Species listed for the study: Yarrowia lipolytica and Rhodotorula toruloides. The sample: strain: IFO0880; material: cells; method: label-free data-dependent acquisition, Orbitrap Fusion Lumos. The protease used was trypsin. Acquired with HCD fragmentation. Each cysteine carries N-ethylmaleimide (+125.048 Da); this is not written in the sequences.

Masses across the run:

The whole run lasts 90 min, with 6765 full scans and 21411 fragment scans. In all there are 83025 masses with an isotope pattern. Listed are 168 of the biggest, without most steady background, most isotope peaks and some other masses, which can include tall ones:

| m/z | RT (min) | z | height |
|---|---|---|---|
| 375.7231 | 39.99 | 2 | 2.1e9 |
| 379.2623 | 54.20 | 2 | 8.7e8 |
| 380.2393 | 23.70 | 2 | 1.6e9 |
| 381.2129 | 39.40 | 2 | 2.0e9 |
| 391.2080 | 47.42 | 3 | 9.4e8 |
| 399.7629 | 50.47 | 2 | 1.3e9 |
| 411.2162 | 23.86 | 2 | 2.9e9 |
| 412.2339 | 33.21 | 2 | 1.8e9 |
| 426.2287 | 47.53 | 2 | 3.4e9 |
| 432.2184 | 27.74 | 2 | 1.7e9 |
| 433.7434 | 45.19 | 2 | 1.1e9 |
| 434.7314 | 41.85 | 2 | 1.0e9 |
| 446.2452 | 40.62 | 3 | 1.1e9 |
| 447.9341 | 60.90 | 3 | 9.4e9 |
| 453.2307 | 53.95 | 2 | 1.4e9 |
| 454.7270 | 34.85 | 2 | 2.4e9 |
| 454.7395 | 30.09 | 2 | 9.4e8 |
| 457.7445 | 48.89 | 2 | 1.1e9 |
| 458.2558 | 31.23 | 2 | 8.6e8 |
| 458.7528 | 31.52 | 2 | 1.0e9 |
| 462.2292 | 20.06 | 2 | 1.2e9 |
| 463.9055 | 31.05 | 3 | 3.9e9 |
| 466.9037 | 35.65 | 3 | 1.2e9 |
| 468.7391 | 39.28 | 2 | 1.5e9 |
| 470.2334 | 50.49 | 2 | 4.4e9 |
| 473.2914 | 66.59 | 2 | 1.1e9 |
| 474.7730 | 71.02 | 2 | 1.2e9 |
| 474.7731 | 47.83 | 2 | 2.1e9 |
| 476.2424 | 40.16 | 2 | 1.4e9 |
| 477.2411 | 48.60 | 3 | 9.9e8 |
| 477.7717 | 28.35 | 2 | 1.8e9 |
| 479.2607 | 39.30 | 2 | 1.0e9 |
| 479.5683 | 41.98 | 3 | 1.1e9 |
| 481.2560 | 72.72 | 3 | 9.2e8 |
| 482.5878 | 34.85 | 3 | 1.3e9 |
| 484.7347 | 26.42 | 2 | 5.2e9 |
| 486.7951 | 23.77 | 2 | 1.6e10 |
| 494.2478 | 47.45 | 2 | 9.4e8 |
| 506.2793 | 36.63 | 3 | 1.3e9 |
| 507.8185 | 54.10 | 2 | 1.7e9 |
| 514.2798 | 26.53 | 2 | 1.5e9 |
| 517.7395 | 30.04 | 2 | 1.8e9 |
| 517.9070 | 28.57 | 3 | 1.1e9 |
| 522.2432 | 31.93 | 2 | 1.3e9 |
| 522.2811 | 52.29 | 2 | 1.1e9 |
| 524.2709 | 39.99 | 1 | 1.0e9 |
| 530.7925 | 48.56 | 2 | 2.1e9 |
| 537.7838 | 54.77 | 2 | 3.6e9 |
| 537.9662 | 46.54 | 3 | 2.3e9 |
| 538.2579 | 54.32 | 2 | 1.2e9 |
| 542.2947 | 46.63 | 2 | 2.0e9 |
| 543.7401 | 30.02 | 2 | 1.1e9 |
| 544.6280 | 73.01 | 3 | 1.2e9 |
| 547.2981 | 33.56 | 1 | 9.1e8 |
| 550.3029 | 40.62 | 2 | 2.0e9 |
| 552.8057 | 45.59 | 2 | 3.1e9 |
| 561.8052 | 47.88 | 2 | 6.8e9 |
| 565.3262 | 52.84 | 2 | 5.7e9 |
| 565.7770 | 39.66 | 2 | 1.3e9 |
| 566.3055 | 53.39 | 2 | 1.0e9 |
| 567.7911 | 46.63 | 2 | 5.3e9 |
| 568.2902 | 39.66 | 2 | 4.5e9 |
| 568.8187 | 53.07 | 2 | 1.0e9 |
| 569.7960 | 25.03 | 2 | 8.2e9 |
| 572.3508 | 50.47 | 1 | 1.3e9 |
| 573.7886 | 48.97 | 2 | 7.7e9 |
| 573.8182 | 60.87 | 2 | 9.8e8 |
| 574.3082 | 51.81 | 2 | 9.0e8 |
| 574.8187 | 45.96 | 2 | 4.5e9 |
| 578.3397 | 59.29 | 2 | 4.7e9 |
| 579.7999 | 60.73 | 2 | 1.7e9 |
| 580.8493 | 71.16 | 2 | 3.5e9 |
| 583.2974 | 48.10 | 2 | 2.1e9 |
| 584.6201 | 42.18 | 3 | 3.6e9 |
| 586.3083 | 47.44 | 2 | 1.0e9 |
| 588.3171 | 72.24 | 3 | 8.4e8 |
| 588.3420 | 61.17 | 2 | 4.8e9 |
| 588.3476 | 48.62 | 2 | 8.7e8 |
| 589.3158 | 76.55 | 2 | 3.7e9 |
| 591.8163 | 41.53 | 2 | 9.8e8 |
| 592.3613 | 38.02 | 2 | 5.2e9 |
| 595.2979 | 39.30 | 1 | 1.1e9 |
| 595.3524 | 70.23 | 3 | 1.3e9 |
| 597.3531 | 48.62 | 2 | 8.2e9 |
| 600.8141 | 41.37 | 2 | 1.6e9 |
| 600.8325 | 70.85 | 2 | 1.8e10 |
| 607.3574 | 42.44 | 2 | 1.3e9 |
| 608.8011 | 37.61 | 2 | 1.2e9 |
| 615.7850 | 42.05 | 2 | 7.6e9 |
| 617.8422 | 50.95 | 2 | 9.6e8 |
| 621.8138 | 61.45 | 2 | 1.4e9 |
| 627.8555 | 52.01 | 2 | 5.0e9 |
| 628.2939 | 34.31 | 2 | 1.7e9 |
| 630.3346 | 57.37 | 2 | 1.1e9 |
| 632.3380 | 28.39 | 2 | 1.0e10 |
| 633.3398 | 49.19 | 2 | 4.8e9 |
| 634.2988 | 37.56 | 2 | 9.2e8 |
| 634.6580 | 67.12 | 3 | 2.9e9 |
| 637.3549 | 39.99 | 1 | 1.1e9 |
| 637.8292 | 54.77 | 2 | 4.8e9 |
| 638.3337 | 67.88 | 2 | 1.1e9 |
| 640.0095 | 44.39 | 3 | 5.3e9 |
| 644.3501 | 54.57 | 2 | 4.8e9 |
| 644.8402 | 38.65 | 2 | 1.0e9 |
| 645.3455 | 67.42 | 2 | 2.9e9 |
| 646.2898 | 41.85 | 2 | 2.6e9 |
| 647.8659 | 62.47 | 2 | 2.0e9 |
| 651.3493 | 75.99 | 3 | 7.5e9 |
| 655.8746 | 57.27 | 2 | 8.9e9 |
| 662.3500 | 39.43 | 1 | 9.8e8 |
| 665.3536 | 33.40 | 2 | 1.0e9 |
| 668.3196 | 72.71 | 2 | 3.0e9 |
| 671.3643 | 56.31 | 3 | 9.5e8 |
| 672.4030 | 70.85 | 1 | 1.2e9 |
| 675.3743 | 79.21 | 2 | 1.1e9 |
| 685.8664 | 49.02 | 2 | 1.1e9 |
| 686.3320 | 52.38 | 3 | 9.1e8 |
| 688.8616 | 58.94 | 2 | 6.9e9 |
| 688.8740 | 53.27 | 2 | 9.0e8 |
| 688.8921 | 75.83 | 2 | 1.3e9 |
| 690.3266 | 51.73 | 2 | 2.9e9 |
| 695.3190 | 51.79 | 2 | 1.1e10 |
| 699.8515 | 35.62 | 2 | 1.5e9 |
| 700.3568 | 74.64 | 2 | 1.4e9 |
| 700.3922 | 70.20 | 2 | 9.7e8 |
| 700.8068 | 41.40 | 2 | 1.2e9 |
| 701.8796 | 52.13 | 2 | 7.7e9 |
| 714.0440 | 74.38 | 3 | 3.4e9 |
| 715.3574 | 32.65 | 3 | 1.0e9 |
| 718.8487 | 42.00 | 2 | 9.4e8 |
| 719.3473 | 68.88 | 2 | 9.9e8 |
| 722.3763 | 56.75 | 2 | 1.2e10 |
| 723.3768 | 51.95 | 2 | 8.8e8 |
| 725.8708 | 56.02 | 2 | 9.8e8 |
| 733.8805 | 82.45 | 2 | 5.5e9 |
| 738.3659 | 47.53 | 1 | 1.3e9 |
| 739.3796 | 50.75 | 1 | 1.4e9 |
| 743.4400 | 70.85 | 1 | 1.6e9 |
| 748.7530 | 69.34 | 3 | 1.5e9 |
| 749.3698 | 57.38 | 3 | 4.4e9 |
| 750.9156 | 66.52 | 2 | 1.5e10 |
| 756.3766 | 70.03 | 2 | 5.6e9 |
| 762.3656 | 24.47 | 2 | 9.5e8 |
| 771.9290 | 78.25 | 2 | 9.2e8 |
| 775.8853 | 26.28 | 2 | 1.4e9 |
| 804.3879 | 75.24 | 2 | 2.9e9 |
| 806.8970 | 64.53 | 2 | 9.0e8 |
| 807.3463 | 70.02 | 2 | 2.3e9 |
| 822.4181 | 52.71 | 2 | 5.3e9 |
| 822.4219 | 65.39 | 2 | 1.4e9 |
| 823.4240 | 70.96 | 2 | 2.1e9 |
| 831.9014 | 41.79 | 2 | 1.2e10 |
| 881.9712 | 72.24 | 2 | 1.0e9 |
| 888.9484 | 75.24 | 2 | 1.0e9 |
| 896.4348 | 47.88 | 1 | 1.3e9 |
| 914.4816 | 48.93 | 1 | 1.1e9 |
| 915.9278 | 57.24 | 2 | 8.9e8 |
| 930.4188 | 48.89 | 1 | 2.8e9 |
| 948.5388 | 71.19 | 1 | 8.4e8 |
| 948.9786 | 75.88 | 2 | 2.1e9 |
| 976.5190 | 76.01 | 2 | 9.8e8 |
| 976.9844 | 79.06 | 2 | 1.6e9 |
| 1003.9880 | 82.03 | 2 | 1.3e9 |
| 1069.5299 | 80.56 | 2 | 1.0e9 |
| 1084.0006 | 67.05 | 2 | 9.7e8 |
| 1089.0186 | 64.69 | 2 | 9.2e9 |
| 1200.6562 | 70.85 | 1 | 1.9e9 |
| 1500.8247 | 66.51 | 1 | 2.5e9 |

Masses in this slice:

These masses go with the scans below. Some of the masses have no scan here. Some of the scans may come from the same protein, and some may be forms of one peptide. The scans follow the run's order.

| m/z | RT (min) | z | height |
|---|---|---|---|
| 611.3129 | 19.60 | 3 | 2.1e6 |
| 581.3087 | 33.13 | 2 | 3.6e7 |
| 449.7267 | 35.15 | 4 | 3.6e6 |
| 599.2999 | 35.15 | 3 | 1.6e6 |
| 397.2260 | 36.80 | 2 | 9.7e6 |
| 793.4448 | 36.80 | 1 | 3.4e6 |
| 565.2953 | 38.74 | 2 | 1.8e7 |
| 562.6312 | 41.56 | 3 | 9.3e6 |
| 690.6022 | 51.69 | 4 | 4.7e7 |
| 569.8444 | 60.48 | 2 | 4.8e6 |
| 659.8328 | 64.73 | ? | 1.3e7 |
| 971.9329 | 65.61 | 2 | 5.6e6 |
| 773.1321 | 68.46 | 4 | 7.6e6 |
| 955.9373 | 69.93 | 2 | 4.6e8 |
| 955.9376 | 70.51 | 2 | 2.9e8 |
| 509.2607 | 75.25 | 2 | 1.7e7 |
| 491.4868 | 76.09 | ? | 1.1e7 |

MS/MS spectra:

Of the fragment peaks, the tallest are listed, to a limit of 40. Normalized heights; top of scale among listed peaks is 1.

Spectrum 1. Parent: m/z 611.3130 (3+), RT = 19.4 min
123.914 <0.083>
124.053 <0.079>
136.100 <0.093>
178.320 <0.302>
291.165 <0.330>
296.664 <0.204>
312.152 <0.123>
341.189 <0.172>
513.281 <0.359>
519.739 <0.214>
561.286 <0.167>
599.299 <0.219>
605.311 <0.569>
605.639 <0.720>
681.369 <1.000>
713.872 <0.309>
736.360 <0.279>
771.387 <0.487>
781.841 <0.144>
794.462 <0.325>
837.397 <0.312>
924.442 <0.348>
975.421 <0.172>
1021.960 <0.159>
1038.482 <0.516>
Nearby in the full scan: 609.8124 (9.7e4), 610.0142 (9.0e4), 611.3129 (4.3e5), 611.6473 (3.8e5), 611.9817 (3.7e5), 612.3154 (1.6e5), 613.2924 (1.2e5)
Suggested sequence: RAPSTPALNSTSSRN(+0.98)GSK
Conf.: fairly confident
Annotation:
681.37: b7
605.64: precursor-NH3+++
605.31: precursor-H2O+++
1038.48: y10
771.39: b15++
513.28: b5
924.44: y9
291.17: y3
794.46: b8
837.40: y8
713.87: b14++
736.36: y7
519.74: y10++
296.66: b6-H2O++
341.19: b7++

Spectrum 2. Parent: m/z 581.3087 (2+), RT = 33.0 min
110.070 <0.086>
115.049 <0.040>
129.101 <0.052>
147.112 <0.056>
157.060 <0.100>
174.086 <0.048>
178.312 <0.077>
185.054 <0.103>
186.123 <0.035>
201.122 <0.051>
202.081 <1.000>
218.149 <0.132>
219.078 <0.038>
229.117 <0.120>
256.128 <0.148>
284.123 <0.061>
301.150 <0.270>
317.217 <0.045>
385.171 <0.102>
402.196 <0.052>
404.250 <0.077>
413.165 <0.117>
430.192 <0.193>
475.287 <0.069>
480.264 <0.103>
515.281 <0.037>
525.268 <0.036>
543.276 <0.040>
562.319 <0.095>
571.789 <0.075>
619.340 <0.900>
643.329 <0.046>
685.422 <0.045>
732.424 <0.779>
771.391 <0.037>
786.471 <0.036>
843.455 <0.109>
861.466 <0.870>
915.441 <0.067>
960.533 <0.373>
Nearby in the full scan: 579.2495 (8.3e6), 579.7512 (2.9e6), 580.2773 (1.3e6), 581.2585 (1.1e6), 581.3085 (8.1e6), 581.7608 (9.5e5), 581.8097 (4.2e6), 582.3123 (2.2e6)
Suggested sequence: SNVELGSASVAK
Conf.: confident
Annotation:
202.08: b2
619.34: y7
861.47: y9
732.42: y8
960.53: y10
301.15: b3
430.19: b4
218.15: y2
229.12: VE internal
413.17: b4-NH3
843.46: y9-H2O
185.05: b2-NH3
562.32: y6
404.25: y4
475.29: y5
284.12: b3-NH3
147.11: y1
129.10: y1-H2O
402.20: a4
201.12: y2-NH3
174.09: a2
317.22: y3
543.28: b5
515.28: a5
525.27: b5-H2O

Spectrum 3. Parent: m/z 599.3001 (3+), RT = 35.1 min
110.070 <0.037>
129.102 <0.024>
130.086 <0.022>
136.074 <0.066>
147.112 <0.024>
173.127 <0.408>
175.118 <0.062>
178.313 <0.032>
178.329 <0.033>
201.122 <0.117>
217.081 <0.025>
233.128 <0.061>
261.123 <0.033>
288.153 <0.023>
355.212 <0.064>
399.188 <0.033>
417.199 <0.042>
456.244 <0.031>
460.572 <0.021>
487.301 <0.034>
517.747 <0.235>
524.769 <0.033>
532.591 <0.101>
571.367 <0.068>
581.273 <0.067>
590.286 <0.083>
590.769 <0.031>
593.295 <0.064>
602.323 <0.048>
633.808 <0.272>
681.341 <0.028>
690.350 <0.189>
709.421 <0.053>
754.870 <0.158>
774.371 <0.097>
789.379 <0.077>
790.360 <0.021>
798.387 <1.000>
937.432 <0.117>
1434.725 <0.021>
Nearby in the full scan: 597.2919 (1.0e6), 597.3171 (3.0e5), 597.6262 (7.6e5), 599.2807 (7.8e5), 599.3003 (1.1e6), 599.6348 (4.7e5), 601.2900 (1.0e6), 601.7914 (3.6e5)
Suggested sequence: SLSELSMHSDLGAHRR
Conf.: confident
Annotation:
798.39: y14++
173.13: a2
633.81: y11++
690.35: y12++
754.87: y13++
201.12: b2
532.59: y14+++
590.29: y10++
789.38: y14-H2O++
593.30: precursor-H2O+++
355.21: y6++
175.12: y1
709.42: y6
417.20: b4
110.07: imm. H
399.19: b4-H2O
524.77: y9++
456.24: y8++
681.34: y12-H2O++
217.08: SE internal
288.15: b3

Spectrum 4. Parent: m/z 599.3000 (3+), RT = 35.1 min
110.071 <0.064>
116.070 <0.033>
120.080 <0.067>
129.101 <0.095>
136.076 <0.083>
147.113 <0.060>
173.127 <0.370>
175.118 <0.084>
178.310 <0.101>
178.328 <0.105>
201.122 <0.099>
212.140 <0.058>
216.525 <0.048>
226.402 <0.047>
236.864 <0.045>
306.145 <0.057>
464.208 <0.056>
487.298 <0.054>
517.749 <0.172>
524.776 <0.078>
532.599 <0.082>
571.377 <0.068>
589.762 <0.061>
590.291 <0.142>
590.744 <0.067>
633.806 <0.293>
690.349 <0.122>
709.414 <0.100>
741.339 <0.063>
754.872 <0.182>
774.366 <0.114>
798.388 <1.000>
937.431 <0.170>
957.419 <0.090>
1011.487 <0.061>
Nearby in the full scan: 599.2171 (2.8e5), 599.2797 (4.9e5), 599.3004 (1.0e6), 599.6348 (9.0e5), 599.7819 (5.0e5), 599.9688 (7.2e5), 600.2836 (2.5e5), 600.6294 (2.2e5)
The same precursor as scan 3 and at about the same time. Recurring here: scan 3's y1, y6, y9++, y10++, y11++, y12++, y13++ and y14++.
Suggested sequence: SLSELSMHSDLGAHRR
Conf.: confident
Annotation:
798.39: y14++
173.13: a2
633.81: y11++
754.87: y13++
590.29: y10++
690.35: y12++
709.41: y6
201.12: b2
175.12: y1
524.78: y9++
110.07: imm. H

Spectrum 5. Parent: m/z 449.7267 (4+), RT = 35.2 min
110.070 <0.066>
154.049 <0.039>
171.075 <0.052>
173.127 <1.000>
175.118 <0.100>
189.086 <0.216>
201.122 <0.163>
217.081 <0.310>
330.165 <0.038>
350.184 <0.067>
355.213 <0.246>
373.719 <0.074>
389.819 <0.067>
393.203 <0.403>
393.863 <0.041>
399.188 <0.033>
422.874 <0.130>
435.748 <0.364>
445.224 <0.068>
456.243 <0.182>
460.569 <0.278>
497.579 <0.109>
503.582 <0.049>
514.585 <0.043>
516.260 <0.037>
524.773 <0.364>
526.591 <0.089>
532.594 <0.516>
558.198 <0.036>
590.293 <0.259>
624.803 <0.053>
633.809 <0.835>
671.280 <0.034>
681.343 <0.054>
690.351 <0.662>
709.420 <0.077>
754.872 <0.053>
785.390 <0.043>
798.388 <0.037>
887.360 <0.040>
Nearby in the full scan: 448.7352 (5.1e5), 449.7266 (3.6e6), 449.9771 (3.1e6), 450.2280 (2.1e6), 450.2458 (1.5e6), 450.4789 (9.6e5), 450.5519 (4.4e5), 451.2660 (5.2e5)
Same neutral mass as scan 4, at another charge and at about the same time. Recurring here: scan 4's y1, y6, y9++, y10++, y11++, y12++, y13++ and y14++.
Suggested sequence: SLSELSMHSDLGAHRR
Conf.: confident
Annotation:
173.13: a2
633.81: y11++
690.35: y12++
532.59: y14+++
524.77: y9++
217.08: SE internal
460.57: y12+++
590.29: y10++
355.21: y6++
189.09: SE-CO internal
456.24: y8++
201.12: b2
422.87: y11+++
175.12: y1
709.42: y6
445.22: precursor-H2O++++
350.18: y9+++
110.07: imm. H
681.34: y12-H2O++
624.80: y11-H2O++
754.87: y13++
503.58: y13+++
393.86: y10+++
330.17: LSE internal
798.39: y14++
516.26: y9-NH3++
399.19: b4-H2O

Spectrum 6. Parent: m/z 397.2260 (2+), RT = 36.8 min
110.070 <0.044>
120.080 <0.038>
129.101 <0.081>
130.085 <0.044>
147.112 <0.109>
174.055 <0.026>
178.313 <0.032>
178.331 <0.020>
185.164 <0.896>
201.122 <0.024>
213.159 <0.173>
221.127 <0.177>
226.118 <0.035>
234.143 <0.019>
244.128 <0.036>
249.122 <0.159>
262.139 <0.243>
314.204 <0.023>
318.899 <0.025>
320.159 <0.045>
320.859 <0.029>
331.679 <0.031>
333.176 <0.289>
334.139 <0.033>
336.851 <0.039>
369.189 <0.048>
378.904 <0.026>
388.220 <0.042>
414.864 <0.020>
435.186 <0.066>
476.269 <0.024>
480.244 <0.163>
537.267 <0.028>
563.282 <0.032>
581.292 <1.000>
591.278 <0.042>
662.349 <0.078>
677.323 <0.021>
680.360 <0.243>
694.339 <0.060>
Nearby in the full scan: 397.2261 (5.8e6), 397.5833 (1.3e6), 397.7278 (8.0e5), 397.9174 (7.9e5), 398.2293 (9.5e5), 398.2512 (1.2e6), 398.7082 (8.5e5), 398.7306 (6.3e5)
Suggested sequence: LVTFADK
Conf.: confident
Annotation:
581.29: y5
185.16: a2
333.18: y3
262.14: y2
680.36: y6
221.13: TF-CO internal
213.16: b2
480.24: y4
249.12: TF internal
147.11: y1
129.10: y1-H2O
662.35: y6-H2O
435.19: TFAD internal
320.16: TFA internal
130.09: y1-NH3
388.22: precursor-H2O++
120.08: imm. F
244.13: y2-H2O
334.14: FAD internal
563.28: y5-H2O
331.68: y6-H2O++
201.12: VT internal
314.20: b3

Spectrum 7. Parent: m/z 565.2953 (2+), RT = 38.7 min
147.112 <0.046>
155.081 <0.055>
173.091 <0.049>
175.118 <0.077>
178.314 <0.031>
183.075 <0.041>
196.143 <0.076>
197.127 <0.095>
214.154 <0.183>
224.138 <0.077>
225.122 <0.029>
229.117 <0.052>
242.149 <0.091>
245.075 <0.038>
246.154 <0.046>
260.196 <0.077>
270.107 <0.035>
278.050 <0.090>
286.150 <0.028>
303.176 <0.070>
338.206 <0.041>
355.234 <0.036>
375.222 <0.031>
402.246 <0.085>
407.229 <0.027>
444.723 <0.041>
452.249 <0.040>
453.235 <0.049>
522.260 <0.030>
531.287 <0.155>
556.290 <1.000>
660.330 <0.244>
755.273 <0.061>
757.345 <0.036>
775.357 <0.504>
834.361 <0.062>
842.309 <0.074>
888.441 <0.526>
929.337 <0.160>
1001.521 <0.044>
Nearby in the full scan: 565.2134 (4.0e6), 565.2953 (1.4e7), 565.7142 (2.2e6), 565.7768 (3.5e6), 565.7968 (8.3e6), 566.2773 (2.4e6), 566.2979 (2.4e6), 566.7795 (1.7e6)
Suggested sequence: QLLDEEVQR
Conf.: confident
Annotation:
556.29: precursor-H2O++
888.44: y7
775.36: y6
660.33: y5
214.15: a2
531.29: y4
242.15: b2
402.25: y3
224.14: b2-H2O
175.12: y1
303.18: y2
229.12: LD internal
453.24: b4-NH3
1001.52: y8
444.72: y7++
338.21: b3-NH3
452.25: b4-H2O
245.08: DE internal
355.23: b3
757.35: y6-H2O
225.12: b2-NH3
286.15: y2-NH3

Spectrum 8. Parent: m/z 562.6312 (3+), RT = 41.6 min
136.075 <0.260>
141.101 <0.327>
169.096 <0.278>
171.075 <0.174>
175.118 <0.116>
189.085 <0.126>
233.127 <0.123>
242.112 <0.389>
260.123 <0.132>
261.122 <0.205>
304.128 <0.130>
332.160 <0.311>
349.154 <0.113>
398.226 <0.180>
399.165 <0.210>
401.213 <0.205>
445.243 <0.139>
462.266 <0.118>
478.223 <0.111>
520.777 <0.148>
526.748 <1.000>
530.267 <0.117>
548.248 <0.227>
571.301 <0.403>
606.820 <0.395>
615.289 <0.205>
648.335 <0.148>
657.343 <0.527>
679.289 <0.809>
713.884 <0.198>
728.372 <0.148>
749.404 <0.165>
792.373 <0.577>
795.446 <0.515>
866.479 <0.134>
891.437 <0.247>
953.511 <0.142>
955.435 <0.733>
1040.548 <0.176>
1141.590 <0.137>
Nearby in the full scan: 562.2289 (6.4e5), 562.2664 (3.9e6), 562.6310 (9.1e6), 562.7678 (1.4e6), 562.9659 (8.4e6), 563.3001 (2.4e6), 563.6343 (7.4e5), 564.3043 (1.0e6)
Suggested sequence: STALTATSSAPHVLSSR
Conf.: confident
Annotation:
657.34: y13++
795.45: y7
571.30: y11++
606.82: y12++
242.11: b3-H2O
141.10: AP-CO internal
332.16: y3-NH3
169.10: AP internal
891.44: b10
713.88: y14++
398.23: y7++
1040.55: y10
171.08: b2-H2O
749.40: y15++
520.78: y10++
648.34: y13-H2O++
953.51: y9
445.24: y4-NH3
1141.59: y11
866.48: y8
260.12: b3
189.09: b2
462.27: y4
175.12: y1

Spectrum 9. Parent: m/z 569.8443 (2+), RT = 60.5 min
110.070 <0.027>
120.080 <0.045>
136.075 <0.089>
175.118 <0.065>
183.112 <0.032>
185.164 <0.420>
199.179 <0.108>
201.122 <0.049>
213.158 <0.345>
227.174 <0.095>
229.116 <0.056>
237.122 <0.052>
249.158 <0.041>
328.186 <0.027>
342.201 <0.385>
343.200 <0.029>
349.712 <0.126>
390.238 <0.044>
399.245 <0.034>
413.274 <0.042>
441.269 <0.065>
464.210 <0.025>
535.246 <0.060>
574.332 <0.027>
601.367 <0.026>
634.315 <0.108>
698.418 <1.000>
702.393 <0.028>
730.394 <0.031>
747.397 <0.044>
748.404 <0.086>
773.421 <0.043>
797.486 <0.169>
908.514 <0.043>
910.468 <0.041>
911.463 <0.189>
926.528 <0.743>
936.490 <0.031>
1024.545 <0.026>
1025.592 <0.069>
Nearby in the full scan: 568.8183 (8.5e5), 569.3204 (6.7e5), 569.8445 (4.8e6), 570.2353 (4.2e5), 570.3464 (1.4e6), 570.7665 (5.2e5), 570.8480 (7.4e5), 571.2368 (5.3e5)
Suggested sequence: IVEVPVEVVR
Conf.: confident
Annotation:
698.42: y6
926.53: y8
185.16: a2
342.20: b3
213.16: b2
797.49: y7
349.71: y6++
1025.59: y9
441.27: b4
175.12: y1
229.12: VE internal
201.12: VE-CO internal
390.24: y7-H2O++
908.51: y8-H2O
413.27: a4
399.25: y7++
328.19: VEV internal
601.37: y5

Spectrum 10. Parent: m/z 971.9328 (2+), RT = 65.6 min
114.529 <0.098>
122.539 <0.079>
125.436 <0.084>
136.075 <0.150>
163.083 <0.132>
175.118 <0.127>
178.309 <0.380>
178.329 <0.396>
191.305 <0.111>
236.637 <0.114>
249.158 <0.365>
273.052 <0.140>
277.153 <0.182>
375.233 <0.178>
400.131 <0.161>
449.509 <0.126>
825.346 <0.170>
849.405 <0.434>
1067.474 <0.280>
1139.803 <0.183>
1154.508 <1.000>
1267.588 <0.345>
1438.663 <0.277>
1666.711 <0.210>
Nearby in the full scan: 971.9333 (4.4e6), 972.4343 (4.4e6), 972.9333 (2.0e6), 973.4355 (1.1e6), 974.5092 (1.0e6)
Suggested sequence: IYCGNLSW(+31.99)GTNSDSLR
Conf.: fairly confident
Annotation:
1154.51: y10
849.41: y8
249.16: a2
1267.59: y11
1067.47: y9
1438.66: y13
1666.71: y14
277.15: b2
375.23: y3
825.35: y14-NH3++
400.13: CGN internal
136.08: imm. Y
175.12: y1

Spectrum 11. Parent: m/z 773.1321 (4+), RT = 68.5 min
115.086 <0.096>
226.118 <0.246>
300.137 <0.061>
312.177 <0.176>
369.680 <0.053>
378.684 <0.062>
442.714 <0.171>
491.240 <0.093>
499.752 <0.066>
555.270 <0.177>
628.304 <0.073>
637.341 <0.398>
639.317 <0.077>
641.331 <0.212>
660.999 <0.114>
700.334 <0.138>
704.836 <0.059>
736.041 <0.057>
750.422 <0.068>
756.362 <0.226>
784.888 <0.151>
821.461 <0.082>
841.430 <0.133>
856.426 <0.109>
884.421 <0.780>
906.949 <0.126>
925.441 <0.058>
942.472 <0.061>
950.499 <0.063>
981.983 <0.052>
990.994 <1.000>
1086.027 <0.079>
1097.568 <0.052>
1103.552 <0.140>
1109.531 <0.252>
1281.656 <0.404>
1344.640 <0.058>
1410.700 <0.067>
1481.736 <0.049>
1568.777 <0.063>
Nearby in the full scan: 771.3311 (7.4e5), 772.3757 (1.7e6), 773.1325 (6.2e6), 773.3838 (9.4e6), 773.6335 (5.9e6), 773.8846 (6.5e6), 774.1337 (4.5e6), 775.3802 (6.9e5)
Suggested sequence: RPGESTQQPQPAMLSAEPSFEALPLDHR
Conf.: confident
Annotation:
990.99: y18++
884.42: b8
1281.66: y11
637.34: y5
1109.53: b10
226.12: QP internal
756.36: b7
641.33: y11++
555.27: b10++
312.18: y2
442.71: b8++
784.89: y14++
1103.55: y20++
841.43: y15++
906.95: y16++
661.00: y18+++
856.43: a8
491.24: b9++
821.46: y7
639.32: b12++
628.30: b6
750.42: y6
1410.70: y12
1568.78: y14
950.50: y8
378.68: b7++
300.14: PAM internal
942.47: y17++
704.84: b13++
736.04: y20+++
369.68: b7-H2O++
981.98: y18-H2O++
1097.57: y9
1481.74: y13

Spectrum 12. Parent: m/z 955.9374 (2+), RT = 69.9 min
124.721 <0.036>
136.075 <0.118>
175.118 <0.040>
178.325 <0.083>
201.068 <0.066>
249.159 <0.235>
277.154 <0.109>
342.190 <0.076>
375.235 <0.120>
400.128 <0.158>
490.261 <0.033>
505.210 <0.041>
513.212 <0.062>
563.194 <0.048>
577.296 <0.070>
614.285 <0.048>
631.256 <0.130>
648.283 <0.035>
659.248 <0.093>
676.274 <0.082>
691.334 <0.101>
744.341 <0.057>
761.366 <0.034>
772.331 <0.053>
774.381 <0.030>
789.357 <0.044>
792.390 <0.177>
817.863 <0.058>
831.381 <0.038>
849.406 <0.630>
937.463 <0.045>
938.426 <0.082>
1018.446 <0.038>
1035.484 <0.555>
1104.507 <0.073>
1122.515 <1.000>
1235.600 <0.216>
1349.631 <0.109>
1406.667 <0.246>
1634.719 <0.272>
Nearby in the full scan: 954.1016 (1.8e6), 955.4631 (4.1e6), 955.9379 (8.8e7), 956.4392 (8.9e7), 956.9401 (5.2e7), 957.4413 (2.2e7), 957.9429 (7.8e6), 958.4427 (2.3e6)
Relative to scan 10, the neutral mass is about 31.99 Da lighter. Recurring here: that scan's b2, y1, y3 and y8. Shifted by that mass: scan 10's y9 to 1035.48, y10 to 1122.52, y11 to 1235.60, y13 to 1406.67, y14 to 1634.72.
Suggested sequence: IYCGNLSWGTNSDSLR
Conf.: confident
Annotation:
1122.52: y10
849.41: y8
1035.48: y9
1634.72: y14
1406.67: y13
249.16: a2
1235.60: y11
792.39: y7
400.13: CGN internal
375.24: y3
136.08: imm. Y
277.15: b2
1349.63: y12
691.33: y6
659.25: b5-NH3
676.27: b5
1104.51: y10-H2O
577.30: y5
513.21: CGNL internal
817.86: y14++
772.33: b6-NH3
563.19: YCGN internal
789.36: b6
505.21: b3
175.12: y1
648.28: a5
761.37: a6
490.26: y4

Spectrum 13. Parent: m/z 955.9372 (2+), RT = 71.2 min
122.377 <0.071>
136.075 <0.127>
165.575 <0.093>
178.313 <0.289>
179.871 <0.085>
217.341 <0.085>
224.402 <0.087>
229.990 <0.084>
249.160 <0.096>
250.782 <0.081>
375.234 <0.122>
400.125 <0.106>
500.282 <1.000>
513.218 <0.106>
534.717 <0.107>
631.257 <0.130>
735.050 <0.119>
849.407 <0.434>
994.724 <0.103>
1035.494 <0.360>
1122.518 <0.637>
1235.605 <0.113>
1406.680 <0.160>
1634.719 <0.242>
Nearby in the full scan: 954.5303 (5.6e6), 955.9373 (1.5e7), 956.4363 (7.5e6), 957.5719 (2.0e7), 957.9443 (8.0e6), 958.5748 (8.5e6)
The same precursor as scan 12. Recurring here: scan 12's y3, y8, y9, y10, y11, y13 and y14.
Suggested sequence: IYCGNLSWGTNSDSLR
Conf.: fairly confident
Annotation:
1122.52: y10
849.41: y8
1035.49: y9
1634.72: y14
1406.68: y13
136.08: imm. Y
375.23: y3
1235.61: y11
249.16: a2

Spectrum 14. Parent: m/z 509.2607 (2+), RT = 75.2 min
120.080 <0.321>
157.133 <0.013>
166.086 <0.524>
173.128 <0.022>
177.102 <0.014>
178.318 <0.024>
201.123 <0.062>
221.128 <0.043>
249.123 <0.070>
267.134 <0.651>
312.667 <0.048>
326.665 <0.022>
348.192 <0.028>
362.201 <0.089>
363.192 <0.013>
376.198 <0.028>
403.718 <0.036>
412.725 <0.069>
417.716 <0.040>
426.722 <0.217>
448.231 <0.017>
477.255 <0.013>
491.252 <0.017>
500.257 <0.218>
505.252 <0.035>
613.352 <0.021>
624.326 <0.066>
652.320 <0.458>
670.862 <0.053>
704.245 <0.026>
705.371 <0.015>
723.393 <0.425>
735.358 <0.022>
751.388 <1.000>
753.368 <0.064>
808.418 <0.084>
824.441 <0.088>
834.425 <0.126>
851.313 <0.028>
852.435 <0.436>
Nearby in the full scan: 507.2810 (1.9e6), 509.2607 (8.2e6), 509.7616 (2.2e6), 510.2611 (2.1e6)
Suggested sequence: SRGFGFVTF
Conf.: confident
Annotation:
751.39: b7
267.13: y2
166.09: y1
652.32: b6
852.44: b8
723.39: a7
120.08: imm. F
500.26: precursor-H2O++
426.72: b8++
834.43: b8-H2O
824.44: a8
249.12: y2-H2O
624.33: a6
201.12: VT internal
417.72: b8-H2O++
505.25: b5
376.20: b7++
348.19: y3-H2O
326.67: b6++
173.13: VT-CO internal
448.23: b4
477.26: a5

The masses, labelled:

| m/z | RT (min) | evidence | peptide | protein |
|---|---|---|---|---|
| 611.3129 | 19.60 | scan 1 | RAPSTPALNSTSSRN(+0.98)GSK | BY PROTMAP: gi|342320351|gb|EGU12292.1| putative Tubulin binding protein [Rhodotorula glutinis ATCC 204091] (A0A0K3CRB4) |
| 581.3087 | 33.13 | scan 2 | SNVELGSASVAK | BY PROTMAP: gi|342320351|gb|EGU12292.1| putative Tubulin binding protein [Rhodotorula glutinis ATCC 204091] (A0A0K3CRB4) |
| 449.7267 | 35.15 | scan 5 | SLSELSMHSDLGAHRR | BY PROTMAP: gi|342320351|gb|EGU12292.1| putative Tubulin binding protein [Rhodotorula glutinis ATCC 204091] (A0A0K3CRB4) |
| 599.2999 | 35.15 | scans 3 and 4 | SLSELSMHSDLGAHRR | BY PROTMAP: gi|342320351|gb|EGU12292.1| putative Tubulin binding protein [Rhodotorula glutinis ATCC 204091] (A0A0K3CRB4) |
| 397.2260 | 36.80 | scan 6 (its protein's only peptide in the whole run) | LVTFADK | BY PROTMAP: gi|472582000|gb|EMS19708.1| sister chromatid cohesion protein [Rhodosporidium toruloides NP11] (A0A0K3C907) (rests on one peptide) |
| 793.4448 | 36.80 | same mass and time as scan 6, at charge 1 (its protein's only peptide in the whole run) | LVTFADK | BY PROTMAP: gi|472582000|gb|EMS19708.1| sister chromatid cohesion protein [Rhodosporidium toruloides NP11] (A0A0K3C907) (rests on one peptide) |
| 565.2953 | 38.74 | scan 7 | QLLDEEVQR | ferric-chelate reductase (NADPH) (A0A0K3CNN1) |
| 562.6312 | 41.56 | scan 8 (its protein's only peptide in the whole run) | STALTATSSAPHVLSSR | Uncharacterized protein (A0A0K3CEB6) (rests on one peptide) |
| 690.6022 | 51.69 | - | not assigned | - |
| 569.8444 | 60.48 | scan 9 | IVEVPVEVVR | BY PROTMAP: gi|342320351|gb|EGU12292.1| putative Tubulin binding protein [Rhodotorula glutinis ATCC 204091] (A0A0K3CRB4) |
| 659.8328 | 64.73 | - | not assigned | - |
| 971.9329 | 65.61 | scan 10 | IYCGNLSW(+31.99)GTNSDSLR | FGENESH: predicted gene_11.96 protein (A0A0K3CJ98) |
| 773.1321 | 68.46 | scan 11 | RPGESTQQPQPAMLSAEPSFEALPLDHR | ferric-chelate reductase (NADPH) (A0A0K3CNN1) |
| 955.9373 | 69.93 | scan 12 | IYCGNLSWGTNSDSLR | FGENESH: predicted gene_11.96 protein (A0A0K3CJ98) |
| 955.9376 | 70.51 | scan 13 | IYCGNLSWGTNSDSLR | FGENESH: predicted gene_11.96 protein (A0A0K3CJ98) |
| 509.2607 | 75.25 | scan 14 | SRGFGFVTF | FGENESH: predicted gene_11.96 protein (A0A0K3CJ98) |
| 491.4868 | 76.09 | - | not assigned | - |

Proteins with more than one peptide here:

- Scans 1, 2, 3, 4, 5 and 9: 4 peptides of BY PROTMAP: gi|342320351|gb|EGU12292.1| putative Tubulin binding protein [Rhodotorula glutinis ATCC 204091] (FGENESH: predicted gene_18.55, A0A0K3CRB4). These scans cover residues 1107-1116, 1548-1559, 1692-1707 and 1875-1892 of its 2701 residues.
- Scans 7 and 11: 2 peptides of ferric-chelate reductase (NADPH) (FGENESH: predicted gene_12.111, A0A0K3CNN1). These scans cover residues 896-923 and 1053-1061 of its 1111 residues.
- Scans 10, 12, 13 and 14: 2 peptides of FGENESH: predicted gene_11.96 protein (FGENESH: predicted gene_11.96, A0A0K3CJ98). These scans cover residues 5-20 and 43-51 of its 206 residues.